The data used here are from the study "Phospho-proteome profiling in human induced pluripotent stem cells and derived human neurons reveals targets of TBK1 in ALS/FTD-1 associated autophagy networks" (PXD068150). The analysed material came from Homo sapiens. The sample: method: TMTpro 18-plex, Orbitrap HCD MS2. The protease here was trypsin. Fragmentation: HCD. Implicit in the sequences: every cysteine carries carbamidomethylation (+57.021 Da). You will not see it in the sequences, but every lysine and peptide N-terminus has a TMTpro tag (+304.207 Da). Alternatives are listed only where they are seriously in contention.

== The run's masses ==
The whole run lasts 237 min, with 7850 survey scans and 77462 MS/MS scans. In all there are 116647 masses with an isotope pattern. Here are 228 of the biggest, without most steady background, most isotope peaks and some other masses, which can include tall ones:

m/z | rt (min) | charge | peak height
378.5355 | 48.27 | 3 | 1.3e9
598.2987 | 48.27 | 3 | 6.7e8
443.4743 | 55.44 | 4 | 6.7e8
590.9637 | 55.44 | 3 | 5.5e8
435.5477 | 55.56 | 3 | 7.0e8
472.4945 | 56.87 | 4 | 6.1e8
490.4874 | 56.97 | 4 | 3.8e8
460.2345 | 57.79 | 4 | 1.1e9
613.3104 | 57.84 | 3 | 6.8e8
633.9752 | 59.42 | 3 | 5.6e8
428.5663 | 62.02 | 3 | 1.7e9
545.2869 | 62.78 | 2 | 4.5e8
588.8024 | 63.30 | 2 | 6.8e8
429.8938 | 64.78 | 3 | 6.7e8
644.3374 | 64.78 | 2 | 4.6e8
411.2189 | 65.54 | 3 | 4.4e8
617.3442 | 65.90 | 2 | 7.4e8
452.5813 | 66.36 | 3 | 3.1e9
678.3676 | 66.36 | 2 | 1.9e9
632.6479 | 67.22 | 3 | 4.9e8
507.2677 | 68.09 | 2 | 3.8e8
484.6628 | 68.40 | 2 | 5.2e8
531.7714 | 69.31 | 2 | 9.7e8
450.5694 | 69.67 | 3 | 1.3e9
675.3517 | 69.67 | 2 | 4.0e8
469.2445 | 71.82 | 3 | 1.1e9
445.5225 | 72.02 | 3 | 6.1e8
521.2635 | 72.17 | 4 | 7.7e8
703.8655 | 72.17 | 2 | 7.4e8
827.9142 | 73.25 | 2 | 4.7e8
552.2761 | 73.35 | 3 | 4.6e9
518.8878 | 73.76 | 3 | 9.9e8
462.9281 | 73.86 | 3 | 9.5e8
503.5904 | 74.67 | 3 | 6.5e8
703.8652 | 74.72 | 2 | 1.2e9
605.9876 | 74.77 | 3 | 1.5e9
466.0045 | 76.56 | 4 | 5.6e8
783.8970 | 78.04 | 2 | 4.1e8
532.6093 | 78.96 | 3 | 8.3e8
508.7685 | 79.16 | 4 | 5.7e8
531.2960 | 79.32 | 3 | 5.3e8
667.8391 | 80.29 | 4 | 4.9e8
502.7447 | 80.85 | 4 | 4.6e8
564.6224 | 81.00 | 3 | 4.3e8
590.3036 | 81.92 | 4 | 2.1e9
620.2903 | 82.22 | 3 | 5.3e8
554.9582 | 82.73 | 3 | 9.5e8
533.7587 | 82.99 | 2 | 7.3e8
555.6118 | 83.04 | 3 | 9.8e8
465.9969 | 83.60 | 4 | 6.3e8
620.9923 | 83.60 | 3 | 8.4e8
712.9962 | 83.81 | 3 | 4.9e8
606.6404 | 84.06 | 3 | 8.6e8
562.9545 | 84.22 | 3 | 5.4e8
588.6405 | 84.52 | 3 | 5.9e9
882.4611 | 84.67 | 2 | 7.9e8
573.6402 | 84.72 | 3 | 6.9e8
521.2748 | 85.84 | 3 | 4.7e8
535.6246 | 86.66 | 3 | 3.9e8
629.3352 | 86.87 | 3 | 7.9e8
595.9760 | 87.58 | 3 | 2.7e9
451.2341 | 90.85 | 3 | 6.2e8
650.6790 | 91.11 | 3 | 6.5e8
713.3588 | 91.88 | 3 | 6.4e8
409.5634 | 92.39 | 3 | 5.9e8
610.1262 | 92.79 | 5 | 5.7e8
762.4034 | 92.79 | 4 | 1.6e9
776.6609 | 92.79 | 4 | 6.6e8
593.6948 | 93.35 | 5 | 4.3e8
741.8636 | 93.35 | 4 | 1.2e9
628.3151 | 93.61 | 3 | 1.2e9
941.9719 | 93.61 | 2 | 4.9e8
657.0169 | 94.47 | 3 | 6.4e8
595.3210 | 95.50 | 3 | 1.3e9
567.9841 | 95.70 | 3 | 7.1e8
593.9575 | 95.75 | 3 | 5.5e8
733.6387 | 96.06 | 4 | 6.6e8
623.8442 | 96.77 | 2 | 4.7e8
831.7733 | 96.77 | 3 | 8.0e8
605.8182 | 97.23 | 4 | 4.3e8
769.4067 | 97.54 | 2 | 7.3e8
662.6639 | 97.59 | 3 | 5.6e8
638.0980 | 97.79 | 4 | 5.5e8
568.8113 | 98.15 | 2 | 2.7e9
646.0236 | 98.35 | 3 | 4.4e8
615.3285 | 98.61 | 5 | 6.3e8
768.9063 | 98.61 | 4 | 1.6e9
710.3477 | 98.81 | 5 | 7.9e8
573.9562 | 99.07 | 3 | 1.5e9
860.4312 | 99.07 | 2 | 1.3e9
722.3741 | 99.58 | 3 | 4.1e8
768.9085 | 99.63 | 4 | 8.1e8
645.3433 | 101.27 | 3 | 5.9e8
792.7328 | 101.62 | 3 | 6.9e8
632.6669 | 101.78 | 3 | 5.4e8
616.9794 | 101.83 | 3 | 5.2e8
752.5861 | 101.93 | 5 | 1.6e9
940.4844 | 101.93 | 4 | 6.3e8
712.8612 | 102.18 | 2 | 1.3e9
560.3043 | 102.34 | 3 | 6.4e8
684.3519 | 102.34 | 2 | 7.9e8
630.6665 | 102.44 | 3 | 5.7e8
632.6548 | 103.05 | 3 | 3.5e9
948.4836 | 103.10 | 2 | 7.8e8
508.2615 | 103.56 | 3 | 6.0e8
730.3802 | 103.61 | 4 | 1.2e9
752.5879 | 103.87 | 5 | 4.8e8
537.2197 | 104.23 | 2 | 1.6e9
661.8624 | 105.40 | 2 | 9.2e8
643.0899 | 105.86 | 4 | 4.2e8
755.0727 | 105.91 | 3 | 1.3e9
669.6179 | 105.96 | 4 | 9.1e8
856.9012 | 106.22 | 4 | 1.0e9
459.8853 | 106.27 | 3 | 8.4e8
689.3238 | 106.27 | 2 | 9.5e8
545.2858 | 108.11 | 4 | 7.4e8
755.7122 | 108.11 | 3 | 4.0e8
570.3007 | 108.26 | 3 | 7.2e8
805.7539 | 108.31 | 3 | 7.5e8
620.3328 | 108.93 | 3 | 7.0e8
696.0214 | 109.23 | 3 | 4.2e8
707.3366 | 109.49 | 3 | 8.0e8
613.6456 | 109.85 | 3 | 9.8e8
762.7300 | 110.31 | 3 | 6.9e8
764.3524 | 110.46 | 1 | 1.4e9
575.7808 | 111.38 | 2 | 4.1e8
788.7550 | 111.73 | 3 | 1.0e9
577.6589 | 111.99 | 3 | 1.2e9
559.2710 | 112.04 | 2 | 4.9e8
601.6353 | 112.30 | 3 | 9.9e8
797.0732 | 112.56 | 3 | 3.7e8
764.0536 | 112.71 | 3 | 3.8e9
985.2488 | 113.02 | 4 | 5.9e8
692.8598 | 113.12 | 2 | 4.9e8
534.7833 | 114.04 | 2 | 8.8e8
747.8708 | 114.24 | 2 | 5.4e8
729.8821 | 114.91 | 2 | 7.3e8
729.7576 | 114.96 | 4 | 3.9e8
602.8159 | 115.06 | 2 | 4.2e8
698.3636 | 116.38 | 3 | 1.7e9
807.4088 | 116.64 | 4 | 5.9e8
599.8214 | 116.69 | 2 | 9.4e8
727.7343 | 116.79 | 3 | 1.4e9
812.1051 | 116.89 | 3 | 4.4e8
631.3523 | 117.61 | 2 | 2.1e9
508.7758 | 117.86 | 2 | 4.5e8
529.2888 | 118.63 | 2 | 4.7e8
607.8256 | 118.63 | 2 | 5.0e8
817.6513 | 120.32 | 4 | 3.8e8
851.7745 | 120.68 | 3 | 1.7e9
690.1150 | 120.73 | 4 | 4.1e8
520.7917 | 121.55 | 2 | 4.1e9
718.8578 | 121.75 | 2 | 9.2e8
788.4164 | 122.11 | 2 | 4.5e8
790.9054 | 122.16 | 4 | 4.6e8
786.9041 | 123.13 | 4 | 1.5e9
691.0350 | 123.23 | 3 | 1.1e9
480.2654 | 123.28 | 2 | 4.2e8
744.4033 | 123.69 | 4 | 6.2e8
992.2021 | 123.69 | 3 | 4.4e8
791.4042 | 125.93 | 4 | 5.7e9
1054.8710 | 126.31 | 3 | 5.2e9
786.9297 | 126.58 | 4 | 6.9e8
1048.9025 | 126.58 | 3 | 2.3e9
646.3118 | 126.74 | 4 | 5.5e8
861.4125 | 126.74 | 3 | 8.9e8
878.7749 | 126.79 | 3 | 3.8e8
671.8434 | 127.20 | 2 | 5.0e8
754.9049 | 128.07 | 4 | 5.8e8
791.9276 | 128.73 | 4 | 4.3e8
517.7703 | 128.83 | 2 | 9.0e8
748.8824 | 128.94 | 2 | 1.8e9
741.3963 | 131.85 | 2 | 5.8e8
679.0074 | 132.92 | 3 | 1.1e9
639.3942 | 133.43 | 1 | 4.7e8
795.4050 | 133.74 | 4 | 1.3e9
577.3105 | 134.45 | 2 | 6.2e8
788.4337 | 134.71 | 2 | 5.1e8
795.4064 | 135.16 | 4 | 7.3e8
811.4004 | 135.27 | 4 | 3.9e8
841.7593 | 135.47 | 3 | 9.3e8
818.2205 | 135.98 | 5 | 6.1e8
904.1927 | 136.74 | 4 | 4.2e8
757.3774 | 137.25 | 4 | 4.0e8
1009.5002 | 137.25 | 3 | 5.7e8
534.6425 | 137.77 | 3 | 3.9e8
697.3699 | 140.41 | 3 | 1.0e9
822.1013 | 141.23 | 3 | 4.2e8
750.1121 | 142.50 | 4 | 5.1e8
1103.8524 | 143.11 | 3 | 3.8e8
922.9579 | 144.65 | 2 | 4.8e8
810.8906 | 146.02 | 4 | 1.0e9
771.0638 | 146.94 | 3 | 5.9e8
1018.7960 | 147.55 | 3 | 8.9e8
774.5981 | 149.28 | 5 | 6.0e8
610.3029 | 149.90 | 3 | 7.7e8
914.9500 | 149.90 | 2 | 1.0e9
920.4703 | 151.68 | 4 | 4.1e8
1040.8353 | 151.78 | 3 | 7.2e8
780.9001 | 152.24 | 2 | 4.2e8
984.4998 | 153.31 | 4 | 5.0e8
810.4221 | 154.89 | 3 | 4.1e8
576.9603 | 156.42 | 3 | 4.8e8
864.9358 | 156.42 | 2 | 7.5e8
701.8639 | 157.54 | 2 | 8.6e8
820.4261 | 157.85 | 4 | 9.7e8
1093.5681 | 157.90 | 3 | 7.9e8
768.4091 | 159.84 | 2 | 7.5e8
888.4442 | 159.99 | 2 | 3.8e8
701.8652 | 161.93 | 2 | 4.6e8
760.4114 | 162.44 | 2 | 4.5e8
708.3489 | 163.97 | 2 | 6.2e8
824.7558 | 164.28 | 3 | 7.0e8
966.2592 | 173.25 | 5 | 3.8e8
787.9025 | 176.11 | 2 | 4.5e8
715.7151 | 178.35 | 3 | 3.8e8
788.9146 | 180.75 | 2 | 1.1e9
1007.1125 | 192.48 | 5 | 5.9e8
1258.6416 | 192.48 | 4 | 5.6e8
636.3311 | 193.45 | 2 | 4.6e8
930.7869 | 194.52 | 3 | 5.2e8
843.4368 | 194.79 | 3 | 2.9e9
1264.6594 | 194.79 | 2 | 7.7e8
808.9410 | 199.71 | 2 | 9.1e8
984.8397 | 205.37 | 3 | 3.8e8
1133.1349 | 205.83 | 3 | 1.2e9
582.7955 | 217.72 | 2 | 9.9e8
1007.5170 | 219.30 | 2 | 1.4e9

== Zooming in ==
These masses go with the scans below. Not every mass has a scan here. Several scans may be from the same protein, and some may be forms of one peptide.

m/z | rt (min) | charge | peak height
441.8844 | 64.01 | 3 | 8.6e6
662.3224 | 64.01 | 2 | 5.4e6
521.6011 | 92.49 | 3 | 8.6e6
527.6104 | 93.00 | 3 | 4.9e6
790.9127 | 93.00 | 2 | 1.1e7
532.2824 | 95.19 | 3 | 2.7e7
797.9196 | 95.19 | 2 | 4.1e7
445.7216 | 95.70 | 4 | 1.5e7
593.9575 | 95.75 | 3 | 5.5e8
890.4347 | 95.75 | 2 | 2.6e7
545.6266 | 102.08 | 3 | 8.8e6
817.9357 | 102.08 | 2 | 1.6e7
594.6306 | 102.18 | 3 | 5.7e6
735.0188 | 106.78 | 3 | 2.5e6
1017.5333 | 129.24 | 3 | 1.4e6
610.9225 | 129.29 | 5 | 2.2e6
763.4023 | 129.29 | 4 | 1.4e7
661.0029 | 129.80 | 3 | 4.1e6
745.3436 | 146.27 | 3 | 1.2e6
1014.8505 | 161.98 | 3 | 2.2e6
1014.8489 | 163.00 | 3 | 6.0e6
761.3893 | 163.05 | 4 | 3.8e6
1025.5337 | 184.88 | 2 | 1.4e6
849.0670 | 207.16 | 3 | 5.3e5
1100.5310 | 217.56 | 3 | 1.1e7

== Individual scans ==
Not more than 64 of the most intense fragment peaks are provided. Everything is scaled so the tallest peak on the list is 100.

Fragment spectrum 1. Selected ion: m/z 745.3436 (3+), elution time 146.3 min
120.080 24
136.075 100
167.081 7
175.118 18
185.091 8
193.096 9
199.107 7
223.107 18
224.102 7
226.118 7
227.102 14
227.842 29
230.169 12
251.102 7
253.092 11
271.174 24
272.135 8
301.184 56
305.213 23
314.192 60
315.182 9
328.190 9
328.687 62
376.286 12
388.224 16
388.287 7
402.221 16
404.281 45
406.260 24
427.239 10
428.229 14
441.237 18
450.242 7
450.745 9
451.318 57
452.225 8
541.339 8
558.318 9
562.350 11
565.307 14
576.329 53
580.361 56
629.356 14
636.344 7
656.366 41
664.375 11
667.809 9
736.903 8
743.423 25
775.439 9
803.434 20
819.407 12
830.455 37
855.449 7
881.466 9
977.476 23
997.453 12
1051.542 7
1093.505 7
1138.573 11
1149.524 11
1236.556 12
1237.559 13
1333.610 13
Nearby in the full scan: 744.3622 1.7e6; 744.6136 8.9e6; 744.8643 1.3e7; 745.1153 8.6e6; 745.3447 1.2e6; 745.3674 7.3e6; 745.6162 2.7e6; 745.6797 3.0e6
Fragment assignments: y_1 175.12, y_5 636.34, b_1 404.28, b_2 541.34, b_2^2 271.17, b_3 656.37, b_3^2 328.69, b_4 803.43, b_4^2 402.22, b_5^2 450.75, y_2-NH3 272.14, y_8-H2O 819.41, y_10-H2O 977.48, y_12-H2O 1149.52, y_13-H3PO4 1236.56, y_14-H3PO4 1333.61, a_1 376.29, a_4 775.44, immonium F 120.08, intact tag 305.21, y_13-H3PO4 13C 1237.56
Candidates:
  VHDFPS(+79.97)GN(+0.98)GTGGSFSLNR (low)

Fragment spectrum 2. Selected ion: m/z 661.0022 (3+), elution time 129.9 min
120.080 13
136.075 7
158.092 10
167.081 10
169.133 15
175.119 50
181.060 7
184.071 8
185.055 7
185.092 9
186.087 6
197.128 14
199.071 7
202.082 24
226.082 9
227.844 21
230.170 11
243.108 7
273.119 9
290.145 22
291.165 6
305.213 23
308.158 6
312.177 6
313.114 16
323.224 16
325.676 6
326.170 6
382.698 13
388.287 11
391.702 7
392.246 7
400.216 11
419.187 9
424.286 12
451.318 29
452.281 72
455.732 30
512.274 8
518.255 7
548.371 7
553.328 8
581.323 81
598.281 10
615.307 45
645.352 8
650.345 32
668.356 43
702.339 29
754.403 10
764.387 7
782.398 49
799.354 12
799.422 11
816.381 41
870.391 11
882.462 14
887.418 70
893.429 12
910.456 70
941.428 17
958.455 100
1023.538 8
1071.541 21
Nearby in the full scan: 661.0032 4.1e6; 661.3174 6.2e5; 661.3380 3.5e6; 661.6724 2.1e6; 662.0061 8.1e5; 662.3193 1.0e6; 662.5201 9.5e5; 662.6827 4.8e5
Fragment assignments: y_1 175.12, y_2 290.15, y_3 419.19, y_4 518.26, y_5 615.31, y_5^2 308.16, y_6 702.34, y_7 816.38, y_8 887.42, y_9 958.46, y_10 1071.54, b_1 452.28, b_2 581.32, b_3 668.36, b_4 782.40, b_5 910.46, b_6 1023.54, y_1-NH3 158.09, y_2-NH3 273.12, y_5-NH3 598.28, y_7-NH3 799.35, y_8-NH3 870.39, y_9-NH3 941.43, b_3-H2O 650.35, b_4-H2O 764.39, b_5-NH3 893.43, a_1 424.29, a_2 553.33, a_4 754.40, a_5 882.46, internal SP-H2O 167.08, internal PV-CO 169.13, internal SN-H2O 184.07, internal SP 185.09, internal AN 186.09, internal PV 197.13, internal SN 202.08, internal NQ 243.11, internal PVE 326.17, immonium F 120.08, intact tag 305.21
Candidates:
  FESNQLAANSPVEDR (high)

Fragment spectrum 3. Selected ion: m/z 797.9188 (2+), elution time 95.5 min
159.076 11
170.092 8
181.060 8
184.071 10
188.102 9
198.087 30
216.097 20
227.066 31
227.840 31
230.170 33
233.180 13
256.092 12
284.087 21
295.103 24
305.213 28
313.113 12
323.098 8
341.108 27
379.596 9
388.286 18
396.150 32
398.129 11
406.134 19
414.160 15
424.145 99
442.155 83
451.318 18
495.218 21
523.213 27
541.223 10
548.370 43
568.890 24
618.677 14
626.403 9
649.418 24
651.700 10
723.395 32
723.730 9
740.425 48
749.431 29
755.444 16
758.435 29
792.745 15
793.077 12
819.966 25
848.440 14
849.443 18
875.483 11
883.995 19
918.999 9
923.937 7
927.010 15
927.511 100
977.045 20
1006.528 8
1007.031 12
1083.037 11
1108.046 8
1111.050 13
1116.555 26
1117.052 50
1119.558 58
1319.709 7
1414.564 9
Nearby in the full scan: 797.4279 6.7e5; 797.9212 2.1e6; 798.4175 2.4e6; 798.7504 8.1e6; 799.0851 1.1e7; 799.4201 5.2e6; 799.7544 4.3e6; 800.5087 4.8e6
Fragment assignments: y_1 451.32, y_3 649.42, b_6-H3PO4 848.44, intact tag 305.21
Candidates:
  ASNTST(+79.97)PTK (low)
  ASNT(+79.97)STPTK (very low)
  AS(+79.97)NTSTPTK (very low)
  ASNTS(+79.97)TPTK (very low)

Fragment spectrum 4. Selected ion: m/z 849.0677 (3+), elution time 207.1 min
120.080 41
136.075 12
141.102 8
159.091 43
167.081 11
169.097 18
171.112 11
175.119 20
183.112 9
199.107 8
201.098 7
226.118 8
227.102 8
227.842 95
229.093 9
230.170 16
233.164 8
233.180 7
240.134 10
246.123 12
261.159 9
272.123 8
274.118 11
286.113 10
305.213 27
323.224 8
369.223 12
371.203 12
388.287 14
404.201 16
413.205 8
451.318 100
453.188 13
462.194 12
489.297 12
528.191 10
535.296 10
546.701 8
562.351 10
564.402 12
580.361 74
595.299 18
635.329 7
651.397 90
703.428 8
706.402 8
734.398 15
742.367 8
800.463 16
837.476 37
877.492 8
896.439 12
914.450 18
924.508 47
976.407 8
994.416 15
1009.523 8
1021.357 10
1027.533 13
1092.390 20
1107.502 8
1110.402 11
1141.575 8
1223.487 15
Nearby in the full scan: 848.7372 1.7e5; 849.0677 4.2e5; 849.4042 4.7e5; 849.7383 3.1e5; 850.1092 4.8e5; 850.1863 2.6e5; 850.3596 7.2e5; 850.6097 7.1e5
Fragment assignments: y_1 451.32, y_2 580.36, y_3 651.40, y_4 837.48, y_5 924.51, b_2 489.30, b_7 1110.40, b_8 1223.49, y_2-H2O 562.35, b_6-H2O 1021.36, b_7-H2O 1092.39, internal LG 171.11, internal GGGG 229.09, internal SW-CO 246.12, internal SW 274.12, immonium W 159.09, intact tag 305.21
Candidates:
  PSS(+79.97)S(+79.97)DTALGGGGGLSWAEK (medium)
  PS(+79.97)SS(+79.97)DTALGGGGGLSWAEK (very low)
  PS(+79.97)S(+79.97)SDTALGGGGGLSWAEK (very low)

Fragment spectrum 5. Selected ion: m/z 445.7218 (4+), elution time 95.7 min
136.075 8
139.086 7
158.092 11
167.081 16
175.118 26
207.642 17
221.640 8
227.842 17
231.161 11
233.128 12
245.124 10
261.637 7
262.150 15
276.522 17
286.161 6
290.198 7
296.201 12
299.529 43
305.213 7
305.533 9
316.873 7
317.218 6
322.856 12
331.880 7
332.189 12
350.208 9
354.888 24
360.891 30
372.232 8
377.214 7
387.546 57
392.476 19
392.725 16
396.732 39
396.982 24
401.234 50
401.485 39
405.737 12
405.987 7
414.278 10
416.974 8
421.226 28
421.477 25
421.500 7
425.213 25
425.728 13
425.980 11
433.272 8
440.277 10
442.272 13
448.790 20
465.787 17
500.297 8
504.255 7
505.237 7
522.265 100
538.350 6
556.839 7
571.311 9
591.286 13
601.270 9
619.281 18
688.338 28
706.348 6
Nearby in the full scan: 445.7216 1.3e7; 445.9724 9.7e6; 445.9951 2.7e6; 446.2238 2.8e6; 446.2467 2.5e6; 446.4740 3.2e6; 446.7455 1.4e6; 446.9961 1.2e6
Fragment assignments: y_1 175.12, y_2 262.15, y_3 425.21, y_4 522.27, y_4^2 261.64, b_1^2 231.16, b_4^2 414.28, b_4^3 276.52, b_5^3 332.19, y_1-NH3 158.09, y_2-NH3 245.12, y_4-H2O 504.26, y_4-NH3 505.24, y_5-H3PO4 591.29, y_6-H3PO4 688.34, b_5-H3PO4^2 448.79, precursor-H3PO4^4 421.23, immonium Y 136.08, intact tag 305.21, precursor-H3PO4^4 13C 421.48
Candidates:
  RLPRS(+79.97)PS(+79.97)PYSR (high)

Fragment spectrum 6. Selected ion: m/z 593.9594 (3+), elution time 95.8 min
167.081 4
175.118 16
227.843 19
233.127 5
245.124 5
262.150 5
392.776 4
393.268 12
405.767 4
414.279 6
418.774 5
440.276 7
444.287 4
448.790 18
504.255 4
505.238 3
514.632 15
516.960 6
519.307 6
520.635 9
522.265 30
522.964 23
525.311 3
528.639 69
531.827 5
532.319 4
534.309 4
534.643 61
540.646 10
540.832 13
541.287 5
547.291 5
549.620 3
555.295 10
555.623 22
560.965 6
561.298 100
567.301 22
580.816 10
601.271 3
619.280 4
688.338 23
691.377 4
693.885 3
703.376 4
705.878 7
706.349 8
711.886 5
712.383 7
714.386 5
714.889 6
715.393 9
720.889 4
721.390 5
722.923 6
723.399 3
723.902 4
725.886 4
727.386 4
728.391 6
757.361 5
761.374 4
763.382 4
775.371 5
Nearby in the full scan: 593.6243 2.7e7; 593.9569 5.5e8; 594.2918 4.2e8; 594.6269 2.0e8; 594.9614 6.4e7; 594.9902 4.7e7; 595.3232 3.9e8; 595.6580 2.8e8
The same neutral mass as scan 5, at another charge and at about the same time. Recurring here: that scan's b_4^2, y_1, y_2 and y_4.
Fragment assignments: y_1 175.12, y_2 262.15, y_4 522.27, b_4^2 414.28, y_2-NH3 245.12, y_4-H2O 504.26, y_4-NH3 505.24, y_6-H3PO4 688.34, b_4-NH3^2 405.77, b_5-H3PO4^2 448.79, b_7-H3PO4^2 580.82, precursor-H3PO4^3 561.30
Candidates:
  RLPRS(+79.97)PS(+79.97)PYSR (high)

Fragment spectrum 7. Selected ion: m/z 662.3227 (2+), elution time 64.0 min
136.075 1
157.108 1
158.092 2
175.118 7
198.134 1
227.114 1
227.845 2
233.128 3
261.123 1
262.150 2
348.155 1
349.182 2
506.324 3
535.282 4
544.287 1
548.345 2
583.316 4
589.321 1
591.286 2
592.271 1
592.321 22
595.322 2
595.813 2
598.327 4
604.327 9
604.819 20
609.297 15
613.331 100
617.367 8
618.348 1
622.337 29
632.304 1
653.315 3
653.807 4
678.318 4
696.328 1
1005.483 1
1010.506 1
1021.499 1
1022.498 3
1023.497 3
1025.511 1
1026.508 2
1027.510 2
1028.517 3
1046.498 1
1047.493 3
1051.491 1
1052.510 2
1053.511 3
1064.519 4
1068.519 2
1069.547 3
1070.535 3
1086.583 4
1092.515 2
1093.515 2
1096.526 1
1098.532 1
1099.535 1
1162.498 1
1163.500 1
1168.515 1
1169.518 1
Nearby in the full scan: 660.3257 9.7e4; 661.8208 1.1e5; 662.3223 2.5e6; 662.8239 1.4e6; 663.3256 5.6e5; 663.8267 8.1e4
Fragment assignments: y_1 175.12, y_2 262.15, y_3 349.18, y_5 609.30, b_2 548.35, y_1-H2O 157.11, y_1-NH3 158.09, y_5-H2O 591.29, y_5-NH3 592.27, y_6-H3PO4 678.32, b_3-H3PO4 617.37, precursor-H3PO4^2 613.33, precursor-H2O^2 653.32, precursor-NH3^2 653.81, internal PY-CO 233.13, internal PY 261.12, internal PYS 348.16, immonium Y 136.08
Candidates:
  SRS(+79.97)PYSSR (fairly high)

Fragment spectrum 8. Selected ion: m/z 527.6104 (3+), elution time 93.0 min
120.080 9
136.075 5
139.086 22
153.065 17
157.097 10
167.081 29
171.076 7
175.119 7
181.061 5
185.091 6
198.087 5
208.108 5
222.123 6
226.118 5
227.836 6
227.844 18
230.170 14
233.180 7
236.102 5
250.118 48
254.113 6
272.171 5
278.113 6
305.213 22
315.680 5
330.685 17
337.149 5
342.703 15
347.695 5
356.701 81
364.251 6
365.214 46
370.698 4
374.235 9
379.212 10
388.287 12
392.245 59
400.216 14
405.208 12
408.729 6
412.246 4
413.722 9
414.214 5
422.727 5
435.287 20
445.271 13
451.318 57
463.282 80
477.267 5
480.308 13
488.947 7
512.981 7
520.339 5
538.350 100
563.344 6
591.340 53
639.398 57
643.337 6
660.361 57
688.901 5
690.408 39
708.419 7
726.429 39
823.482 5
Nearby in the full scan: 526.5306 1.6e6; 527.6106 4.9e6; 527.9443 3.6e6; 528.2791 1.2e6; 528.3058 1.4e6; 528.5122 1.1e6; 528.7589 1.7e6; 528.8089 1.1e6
Fragment assignments: y_1 451.32, y_2 538.35, y_3 639.40, y_4 726.43, y_5 823.48, y_5^2 412.25, b_1 392.25, b_2 463.28, b_3 591.34, y_2-H2O 520.34, y_4-H2O 708.42, b_2-H2O 445.27, b_4-H3PO4 660.36, a_1 364.25, a_2 435.29, a_3 563.34, internal PS-CO 157.10, internal PS-H2O 167.08, internal PS 185.09, intact tag 305.21
Candidates:
  SAQS(+79.97)PSTSK (high)

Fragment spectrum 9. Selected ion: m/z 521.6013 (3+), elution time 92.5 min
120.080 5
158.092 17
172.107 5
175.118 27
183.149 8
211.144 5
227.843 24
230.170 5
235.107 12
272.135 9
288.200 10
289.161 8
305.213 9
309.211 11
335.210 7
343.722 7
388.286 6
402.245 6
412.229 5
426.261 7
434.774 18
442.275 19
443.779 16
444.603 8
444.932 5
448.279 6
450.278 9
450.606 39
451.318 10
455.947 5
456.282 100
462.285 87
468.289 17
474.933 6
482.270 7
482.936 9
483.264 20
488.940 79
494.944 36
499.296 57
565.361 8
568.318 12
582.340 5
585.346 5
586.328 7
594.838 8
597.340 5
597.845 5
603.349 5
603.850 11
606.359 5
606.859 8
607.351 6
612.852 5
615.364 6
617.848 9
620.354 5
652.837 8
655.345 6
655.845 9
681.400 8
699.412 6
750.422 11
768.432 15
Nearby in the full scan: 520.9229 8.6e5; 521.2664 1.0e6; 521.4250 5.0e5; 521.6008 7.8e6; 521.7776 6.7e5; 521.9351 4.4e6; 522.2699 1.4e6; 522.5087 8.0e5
Fragment assignments: y_1 175.12, y_3 289.16, y_4 402.25, y_5 499.30, b_2^2 309.21, y_1-NH3 158.09, y_3-NH3 272.14, y_5-NH3 482.27, y_6-H3PO4 568.32, y_7-H3PO4 681.40, b_3-H3PO4^2 343.72, precursor-H3PO4^3 488.94, intact tag 305.21
Candidates:
  RRS(+79.97)LS(+79.97)PLGGR (high)

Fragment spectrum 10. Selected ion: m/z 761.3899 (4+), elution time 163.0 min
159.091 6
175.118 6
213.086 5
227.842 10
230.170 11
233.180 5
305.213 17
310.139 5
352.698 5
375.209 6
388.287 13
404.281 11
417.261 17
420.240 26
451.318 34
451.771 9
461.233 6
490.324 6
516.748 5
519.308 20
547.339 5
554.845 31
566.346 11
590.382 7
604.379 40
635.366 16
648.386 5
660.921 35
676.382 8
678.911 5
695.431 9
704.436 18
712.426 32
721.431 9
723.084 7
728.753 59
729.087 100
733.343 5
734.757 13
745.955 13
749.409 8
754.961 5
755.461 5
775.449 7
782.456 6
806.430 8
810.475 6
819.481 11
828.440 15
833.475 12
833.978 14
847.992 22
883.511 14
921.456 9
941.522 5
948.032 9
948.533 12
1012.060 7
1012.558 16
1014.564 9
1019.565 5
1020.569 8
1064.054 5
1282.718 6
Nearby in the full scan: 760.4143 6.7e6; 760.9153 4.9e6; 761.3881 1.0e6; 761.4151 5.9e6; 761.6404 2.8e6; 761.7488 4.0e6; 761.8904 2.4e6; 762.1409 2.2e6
Fragment assignments: y_1 451.32, y_2 566.35, y_3 733.34, b_3^2 490.32, b_4^2 554.85, b_5^2 604.38, b_6^2 660.92, b_7^2 704.44, b_8^2 754.96, b_9^2 819.48, b_10^2 847.99, b_11^2 883.51, b_12^2 948.03, b_13^2 1012.56, y_3-H3PO4 635.37, y_4-H3PO4 749.41, y_4-H3PO4^2 375.21, y_5-H3PO4 806.43, y_6-H3PO4 921.46, y_6-H3PO4^2 461.23, b_7-H2O^2 695.43, b_8-H2O^2 745.96, b_9-H2O^2 810.48, intact tag 305.21, b_8^2 13C 755.46, b_12^2 13C 948.53
Candidates:
  KLEEVLSTEGAEEN(+0.98)GNS(+79.97)DK (fairly high)

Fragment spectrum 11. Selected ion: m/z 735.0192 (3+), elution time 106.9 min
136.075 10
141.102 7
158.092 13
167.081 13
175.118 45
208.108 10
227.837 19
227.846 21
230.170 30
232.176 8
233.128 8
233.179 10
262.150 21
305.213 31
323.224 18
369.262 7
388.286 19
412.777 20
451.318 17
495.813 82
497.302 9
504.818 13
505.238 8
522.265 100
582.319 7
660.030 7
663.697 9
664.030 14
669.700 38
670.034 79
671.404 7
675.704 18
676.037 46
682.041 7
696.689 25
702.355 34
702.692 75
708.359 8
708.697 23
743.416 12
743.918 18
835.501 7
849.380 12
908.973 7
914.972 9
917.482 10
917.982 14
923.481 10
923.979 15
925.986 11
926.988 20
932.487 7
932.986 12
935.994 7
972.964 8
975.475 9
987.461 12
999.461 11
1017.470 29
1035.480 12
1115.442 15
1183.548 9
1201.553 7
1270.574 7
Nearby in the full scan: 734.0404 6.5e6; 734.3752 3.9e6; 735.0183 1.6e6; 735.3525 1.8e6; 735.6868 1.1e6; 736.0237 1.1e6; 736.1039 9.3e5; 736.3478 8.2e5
Fragment assignments: y_1 175.12, y_2 262.15, y_4 522.27, y_11 1115.44, b_1^2 369.26, b_2^2 412.78, y_1-NH3 158.09, y_4-NH3 505.24, y_9-H3PO4 849.38, y_11-H3PO4 1017.47, b_4-H3PO4^2 495.81, precursor-H3PO4^3 702.36, immonium Y 136.08, intact tag 305.21, precursor-H3PO4^3 13C 702.69
Candidates:
  KSPS(+79.97)PAGGGSS(+79.97)PYSR (medium)
  KSPS(+79.97)PAGGGS(+79.97)SPYSR (very low)

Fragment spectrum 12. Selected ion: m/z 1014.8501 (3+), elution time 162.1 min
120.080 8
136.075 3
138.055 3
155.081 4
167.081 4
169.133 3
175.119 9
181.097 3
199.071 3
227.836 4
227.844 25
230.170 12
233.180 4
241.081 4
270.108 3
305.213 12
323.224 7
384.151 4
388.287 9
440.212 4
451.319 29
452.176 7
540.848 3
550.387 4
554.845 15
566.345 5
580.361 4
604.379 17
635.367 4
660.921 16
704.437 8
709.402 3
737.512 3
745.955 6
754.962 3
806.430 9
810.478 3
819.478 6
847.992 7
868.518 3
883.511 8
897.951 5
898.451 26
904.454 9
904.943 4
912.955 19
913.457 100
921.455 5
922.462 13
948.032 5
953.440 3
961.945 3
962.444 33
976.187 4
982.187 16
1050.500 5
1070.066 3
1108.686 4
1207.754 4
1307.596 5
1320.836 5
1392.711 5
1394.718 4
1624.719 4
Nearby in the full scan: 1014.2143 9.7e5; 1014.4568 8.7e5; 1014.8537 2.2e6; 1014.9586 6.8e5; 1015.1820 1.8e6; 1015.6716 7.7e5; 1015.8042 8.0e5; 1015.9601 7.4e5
Same neutral mass as scan 10, in a different charge state. The peaks in common include that scan's b_7^2, b_8^2, b_9^2, b_10^2, b_11^2, b_12^2, y_1 and y_2.
Fragment assignments: y_1 451.32, y_2 566.35, b_1 737.51, b_4 1108.69, b_4^2 554.85, b_5 1207.75, b_5^2 604.38, b_6 1320.84, b_6^2 660.92, b_7^2 704.44, b_8^2 754.96, b_9^2 819.48, b_10^2 847.99, b_11^2 883.51, b_12^2 948.03, b_14^2 1070.07, y_3-H3PO4 635.37, y_5-H3PO4 806.43, y_6-H3PO4 921.46, y_7-H3PO4 1050.50, y_10-H3PO4 1307.60, y_13-H3PO4 1624.72, b_8-H2O^2 745.96, b_9-H2O^2 810.48, precursor-H3PO4^3 982.19, intact tag 305.21
Candidates:
  KLEEVLSTEGAEEN(+0.98)GNS(+79.97)DK (fairly high)

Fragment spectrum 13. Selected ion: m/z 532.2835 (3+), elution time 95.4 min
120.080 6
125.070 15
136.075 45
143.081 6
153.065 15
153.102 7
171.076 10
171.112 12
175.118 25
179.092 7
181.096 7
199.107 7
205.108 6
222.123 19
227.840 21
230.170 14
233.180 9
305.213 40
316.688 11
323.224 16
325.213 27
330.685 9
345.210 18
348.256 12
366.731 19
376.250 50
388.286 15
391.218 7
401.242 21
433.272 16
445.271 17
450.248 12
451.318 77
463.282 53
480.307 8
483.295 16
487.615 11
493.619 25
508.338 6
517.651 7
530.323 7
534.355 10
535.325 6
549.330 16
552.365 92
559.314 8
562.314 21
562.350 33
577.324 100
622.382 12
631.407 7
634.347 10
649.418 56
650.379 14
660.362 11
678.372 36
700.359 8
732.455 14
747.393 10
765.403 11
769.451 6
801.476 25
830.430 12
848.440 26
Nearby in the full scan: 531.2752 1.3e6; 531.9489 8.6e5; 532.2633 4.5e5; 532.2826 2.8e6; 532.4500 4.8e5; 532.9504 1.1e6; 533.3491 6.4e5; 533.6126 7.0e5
Fragment assignments: y_1 451.32, y_2 552.37, y_3 649.42, y_3^2 325.21, y_4 830.43, b_1 376.25, b_2 463.28, b_3 577.32, b_4 678.37, b_5 765.40, y_2-H2O 534.36, y_3-H2O 631.41, y_4-H3PO4 732.46, y_4-H3PO4^2 366.73, b_2-H2O 445.27, b_3-H2O 559.31, b_4-H2O 660.36, b_5-H2O 747.39, b_6-H3PO4 848.44, a_1 348.26, a_3 549.33, a_4 650.38, internal PT-CO 171.11, internal PT-H2O 181.10, internal PT 199.11, intact tag 305.21
Candidates:
  ASNTST(+79.97)PTK (high)

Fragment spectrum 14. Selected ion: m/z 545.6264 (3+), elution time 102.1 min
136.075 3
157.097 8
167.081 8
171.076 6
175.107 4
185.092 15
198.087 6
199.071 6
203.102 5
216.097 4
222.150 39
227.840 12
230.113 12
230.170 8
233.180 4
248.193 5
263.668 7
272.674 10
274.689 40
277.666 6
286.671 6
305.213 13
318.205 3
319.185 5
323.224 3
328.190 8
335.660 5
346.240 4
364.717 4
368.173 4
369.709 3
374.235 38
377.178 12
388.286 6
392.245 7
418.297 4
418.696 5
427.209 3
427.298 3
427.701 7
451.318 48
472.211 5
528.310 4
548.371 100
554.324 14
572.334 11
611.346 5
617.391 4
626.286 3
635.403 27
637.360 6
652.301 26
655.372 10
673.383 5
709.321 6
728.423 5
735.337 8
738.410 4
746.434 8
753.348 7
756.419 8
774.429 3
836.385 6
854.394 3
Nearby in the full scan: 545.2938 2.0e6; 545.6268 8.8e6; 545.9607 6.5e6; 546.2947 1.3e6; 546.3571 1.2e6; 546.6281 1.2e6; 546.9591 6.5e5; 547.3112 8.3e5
Fragment assignments: y_1 451.32, y_2 548.37, y_2^2 274.69, y_3 635.40, y_3^2 318.21, b_1 472.21, y_3-H2O 617.39, y_4-NH3 746.43, b_3-H3PO4 572.33, b_3-H2O 652.30, b_4-H3PO4 673.38, b_4-H2O 753.35, b_5-H3PO4 774.43, b_5-H2O 854.39, internal SP-CO 157.10, internal SP-H2O 167.08, internal TT-CO 175.11, internal SP 185.09, internal QS-H2O 198.09, internal TT 203.10, internal QS 216.10, internal TQ 230.11, intact tag 305.21
Candidates:
  S(+79.97)PTTTQSPK (high)

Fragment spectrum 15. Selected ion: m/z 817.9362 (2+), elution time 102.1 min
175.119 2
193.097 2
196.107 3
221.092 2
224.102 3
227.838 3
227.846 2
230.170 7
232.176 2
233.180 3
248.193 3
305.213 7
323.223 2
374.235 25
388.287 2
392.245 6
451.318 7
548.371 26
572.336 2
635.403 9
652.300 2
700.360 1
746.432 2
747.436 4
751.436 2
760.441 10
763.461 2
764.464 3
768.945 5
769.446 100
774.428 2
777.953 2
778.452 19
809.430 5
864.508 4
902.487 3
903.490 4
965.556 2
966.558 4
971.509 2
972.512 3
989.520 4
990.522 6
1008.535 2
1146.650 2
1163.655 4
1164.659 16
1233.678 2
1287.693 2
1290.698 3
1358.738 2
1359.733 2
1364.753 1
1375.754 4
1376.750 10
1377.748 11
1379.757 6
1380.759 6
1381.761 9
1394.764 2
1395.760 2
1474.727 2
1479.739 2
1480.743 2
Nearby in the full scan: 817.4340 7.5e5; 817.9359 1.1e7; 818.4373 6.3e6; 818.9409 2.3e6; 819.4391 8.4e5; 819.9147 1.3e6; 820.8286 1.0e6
The same neutral mass as scan 14, at another charge and at about the same time. Shared peaks include scan 14's y_1, y_2 and y_3.
Fragment assignments: y_1 451.32, y_2 548.37, y_3 635.40, y_4 763.46, y_5 864.51, y_6 965.56, y_8 1163.66, y_4-NH3 746.43, b_3-H3PO4 572.34, b_3-H2O 652.30, b_5-H3PO4 774.43, b_6-H3PO4 902.49, b_7-H3PO4 989.52, precursor-H3PO4^2 768.95, intact tag 305.21
Candidates:
  S(+79.97)PTTTQSPK (high)

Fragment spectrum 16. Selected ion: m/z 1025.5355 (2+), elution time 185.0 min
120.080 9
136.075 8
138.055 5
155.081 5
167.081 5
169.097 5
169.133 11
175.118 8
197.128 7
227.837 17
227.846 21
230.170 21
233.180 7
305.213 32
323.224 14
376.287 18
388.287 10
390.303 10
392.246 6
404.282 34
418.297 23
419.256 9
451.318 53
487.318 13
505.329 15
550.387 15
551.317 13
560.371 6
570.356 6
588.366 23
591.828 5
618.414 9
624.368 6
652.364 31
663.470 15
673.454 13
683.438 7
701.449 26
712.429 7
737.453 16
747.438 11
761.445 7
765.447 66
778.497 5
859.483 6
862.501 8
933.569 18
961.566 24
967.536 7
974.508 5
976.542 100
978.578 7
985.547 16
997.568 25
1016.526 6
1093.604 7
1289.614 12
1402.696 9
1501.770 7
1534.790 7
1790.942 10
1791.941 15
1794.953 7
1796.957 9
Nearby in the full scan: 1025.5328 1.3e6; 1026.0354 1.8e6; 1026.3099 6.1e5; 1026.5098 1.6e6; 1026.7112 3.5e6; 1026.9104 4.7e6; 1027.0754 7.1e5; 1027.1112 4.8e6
Fragment assignments: y_1 451.32, y_2 550.39, y_3 663.47, y_4 778.50, y_6 978.58, y_7 1093.60, b_1 418.30, b_2 505.33, b_3 618.41, y_12-H3PO4 1534.79, b_2-H2O 487.32, b_6-H3PO4 859.48, b_7-H3PO4 974.51, b_10-H3PO4 1289.61, b_11-H3PO4 1402.70, b_12-H3PO4 1501.77, a_1 390.30, precursor-H3PO4^2 976.54, precursor-H2O^2 1016.53, intact tag 305.21
Candidates:
  LSLGS(+79.97)DDEADLVK (high)

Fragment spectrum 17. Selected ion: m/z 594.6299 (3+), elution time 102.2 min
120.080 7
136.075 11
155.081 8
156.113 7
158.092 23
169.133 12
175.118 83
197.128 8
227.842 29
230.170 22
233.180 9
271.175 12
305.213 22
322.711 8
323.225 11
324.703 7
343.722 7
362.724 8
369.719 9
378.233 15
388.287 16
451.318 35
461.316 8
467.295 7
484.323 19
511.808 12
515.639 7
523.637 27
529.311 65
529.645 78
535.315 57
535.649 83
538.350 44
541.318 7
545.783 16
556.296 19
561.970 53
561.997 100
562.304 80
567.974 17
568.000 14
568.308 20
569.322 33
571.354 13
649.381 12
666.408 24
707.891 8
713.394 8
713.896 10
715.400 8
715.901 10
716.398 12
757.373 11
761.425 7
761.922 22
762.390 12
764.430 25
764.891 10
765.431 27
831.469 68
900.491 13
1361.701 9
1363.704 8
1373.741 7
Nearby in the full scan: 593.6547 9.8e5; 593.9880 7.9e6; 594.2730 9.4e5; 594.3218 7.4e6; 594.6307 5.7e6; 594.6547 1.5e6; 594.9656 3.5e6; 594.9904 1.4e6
Fragment assignments: y_1 175.12, y_4 484.32, y_5 571.35, y_7 831.47, b_1 461.32, y_1-NH3 158.09, y_2-NH3 271.18, y_4-NH3 467.30, y_8-H3PO4 900.49, b_3-H3PO4^2 343.72, precursor-H3PO4^3 561.97, immonium Y 136.08, intact tag 305.21, precursor-H3PO4^3 13C 562.30
Candidates:
  RS(+79.97)RS(+79.97)PYSPVLR (fairly high)

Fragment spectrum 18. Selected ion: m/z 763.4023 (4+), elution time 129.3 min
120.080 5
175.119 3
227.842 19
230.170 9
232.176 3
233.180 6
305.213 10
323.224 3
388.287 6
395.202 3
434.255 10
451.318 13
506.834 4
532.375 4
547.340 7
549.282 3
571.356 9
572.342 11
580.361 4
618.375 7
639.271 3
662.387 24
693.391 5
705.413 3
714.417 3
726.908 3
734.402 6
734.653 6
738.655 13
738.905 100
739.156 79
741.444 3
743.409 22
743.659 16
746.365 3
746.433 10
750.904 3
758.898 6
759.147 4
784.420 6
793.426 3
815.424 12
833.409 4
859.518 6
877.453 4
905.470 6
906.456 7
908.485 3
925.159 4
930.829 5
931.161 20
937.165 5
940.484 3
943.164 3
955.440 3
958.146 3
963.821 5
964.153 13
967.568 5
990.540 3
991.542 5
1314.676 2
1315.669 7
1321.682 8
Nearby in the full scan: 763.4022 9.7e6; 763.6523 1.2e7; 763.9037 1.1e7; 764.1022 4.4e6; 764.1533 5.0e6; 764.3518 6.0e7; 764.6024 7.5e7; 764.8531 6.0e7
Fragment assignments: y_1 451.32, y_2 580.36, y_3^2 506.83, y_4^2 571.36, y_6^2 693.39, y_7^2 750.90, y_8^2 815.42, b_1 434.26, b_2 547.34, b_3 618.38, b_4 746.43, b_5 859.52, b_8^2 572.34, b_12^2 833.41, b_14^2 955.44, y_10-H3PO4^2 905.47, b_10-H3PO4^2 662.39, b_11-H3PO4^2 726.91, b_12-H3PO4^2 784.42, b_14-H3PO4^2 906.46, precursor-H3PO4^4 738.91, precursor-H2O^4 758.90, precursor-NH3^4 759.15, intact tag 305.21, precursor-H3PO4^4 13C 739.16
Candidates:
  ELAQIAGRPT(+79.97)EDEDEKEK (high)

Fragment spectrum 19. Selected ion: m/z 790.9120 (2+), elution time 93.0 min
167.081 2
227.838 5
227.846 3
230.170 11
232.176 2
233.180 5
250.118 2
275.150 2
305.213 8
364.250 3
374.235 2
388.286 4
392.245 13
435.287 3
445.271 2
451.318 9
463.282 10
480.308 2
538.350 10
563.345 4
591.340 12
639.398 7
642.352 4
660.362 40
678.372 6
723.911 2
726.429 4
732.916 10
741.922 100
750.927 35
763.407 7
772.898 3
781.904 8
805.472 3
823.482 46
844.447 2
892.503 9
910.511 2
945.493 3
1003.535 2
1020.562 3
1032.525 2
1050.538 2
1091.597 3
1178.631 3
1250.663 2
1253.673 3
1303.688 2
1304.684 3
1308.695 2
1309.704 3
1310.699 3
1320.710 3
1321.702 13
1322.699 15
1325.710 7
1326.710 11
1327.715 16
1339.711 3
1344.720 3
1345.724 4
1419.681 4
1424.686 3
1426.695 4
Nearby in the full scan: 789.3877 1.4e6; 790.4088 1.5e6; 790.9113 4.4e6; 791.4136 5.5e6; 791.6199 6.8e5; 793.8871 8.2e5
The same neutral mass as scan 8, in a different charge state and at about the same time. Recurring here: that scan's b_1, b_2, b_3, y_1, y_2, y_3, y_4 and y_5.
Fragment assignments: y_1 451.32, y_2 538.35, y_3 639.40, y_4 726.43, y_5 823.48, b_1 392.25, b_2 463.28, b_3 591.34, y_5-H2O 805.47, y_6-H3PO4 892.50, y_7-H3PO4 1020.56, y_8-H3PO4 1091.60, b_2-H2O 445.27, b_4-H3PO4 660.36, b_6-H3PO4 844.45, b_7-H3PO4 945.49, b_8-H3PO4 1032.53, a_1 364.25, a_2 435.29, a_3 563.35, precursor-H3PO4^2 741.92, precursor-H2O^2 781.90, intact tag 305.21
Candidates:
  SAQS(+79.97)PSTSK (high)

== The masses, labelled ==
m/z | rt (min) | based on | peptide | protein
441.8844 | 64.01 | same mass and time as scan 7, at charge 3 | SRS(+79.97)PYSSR | CDK13
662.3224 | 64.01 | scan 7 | SRS(+79.97)PYSSR | CDK13
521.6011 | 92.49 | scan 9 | RRS(+79.97)LS(+79.97)PLGGR | CDK13
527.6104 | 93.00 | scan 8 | SAQS(+79.97)PSTSK | TRIP12
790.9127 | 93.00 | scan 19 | SAQS(+79.97)PSTSK | TRIP12
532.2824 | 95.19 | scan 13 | ASNTST(+79.97)PTK | CDK13
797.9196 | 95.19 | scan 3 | ASNTST(+79.97)PTK (site uncertain) | CDK13
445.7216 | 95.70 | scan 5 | RLPRS(+79.97)PS(+79.97)PYSR | CDK13
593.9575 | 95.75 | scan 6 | RLPRS(+79.97)PS(+79.97)PYSR | CDK13
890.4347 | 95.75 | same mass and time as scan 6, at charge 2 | RLPRS(+79.97)PS(+79.97)PYSR | CDK13
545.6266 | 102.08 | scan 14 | S(+79.97)PTTTQSPK | TRIP12
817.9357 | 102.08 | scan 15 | S(+79.97)PTTTQSPK | TRIP12
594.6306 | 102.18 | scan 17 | RS(+79.97)RS(+79.97)PYSPVLR | CDK13
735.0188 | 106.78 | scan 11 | KSPS(+79.97)PAGGGSS(+79.97)PYSR (site uncertain) | CDK13
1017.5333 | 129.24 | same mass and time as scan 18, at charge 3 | ELAQIAGRPT(+79.97)EDEDEKEK | PPM1G
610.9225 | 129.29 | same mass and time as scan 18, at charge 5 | ELAQIAGRPT(+79.97)EDEDEKEK | PPM1G
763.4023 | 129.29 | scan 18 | ELAQIAGRPT(+79.97)EDEDEKEK | PPM1G
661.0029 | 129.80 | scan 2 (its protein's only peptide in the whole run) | FESNQLAANSPVEDR | PDP2 (rests on one peptide)
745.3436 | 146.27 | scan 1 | VHDFPS(+79.97)GN(+0.98)GTGGSFSLNR (only a guess) | TRIP12, if the peptide is right
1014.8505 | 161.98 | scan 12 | KLEEVLSTEGAEEN(+0.98)GNS(+79.97)DK | PPM1G
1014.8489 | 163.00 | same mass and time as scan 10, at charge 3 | KLEEVLSTEGAEEN(+0.98)GNS(+79.97)DK | PPM1G
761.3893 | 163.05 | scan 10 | KLEEVLSTEGAEEN(+0.98)GNS(+79.97)DK | PPM1G
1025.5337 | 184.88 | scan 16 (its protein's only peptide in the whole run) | LSLGS(+79.97)DDEADLVK | CTTNBP2 (rests on one peptide)
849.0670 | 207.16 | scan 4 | PSS(+79.97)S(+79.97)DTALGGGGGLSWAEK (site uncertain) | CDK13
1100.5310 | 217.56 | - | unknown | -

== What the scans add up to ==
- Scans 3, 4, 5, 6, 7, 9, 11, 13 and 17: 7 peptides of Cyclin-dependent kinase 13 (CDK13, Q14004). These scans cover residues 2-20, 313-322, 339-364, 394-404, 411-418 and 489-497 of its 1512 residues.
- Scans 8, 14, 15 and 19: 2 peptides of E3 ubiquitin-protein ligase TRIP12 (TRIP12, Q14669). These scans cover residues 124-132 and 1030-1038 of its 1992 residues. Scan 1 may belong here too.
- Scans 10, 12 and 18: 2 peptides of Protein phosphatase 1G (PPM1G, O15355). These scans cover residues 113-130 and 521-539 of its 546 residues.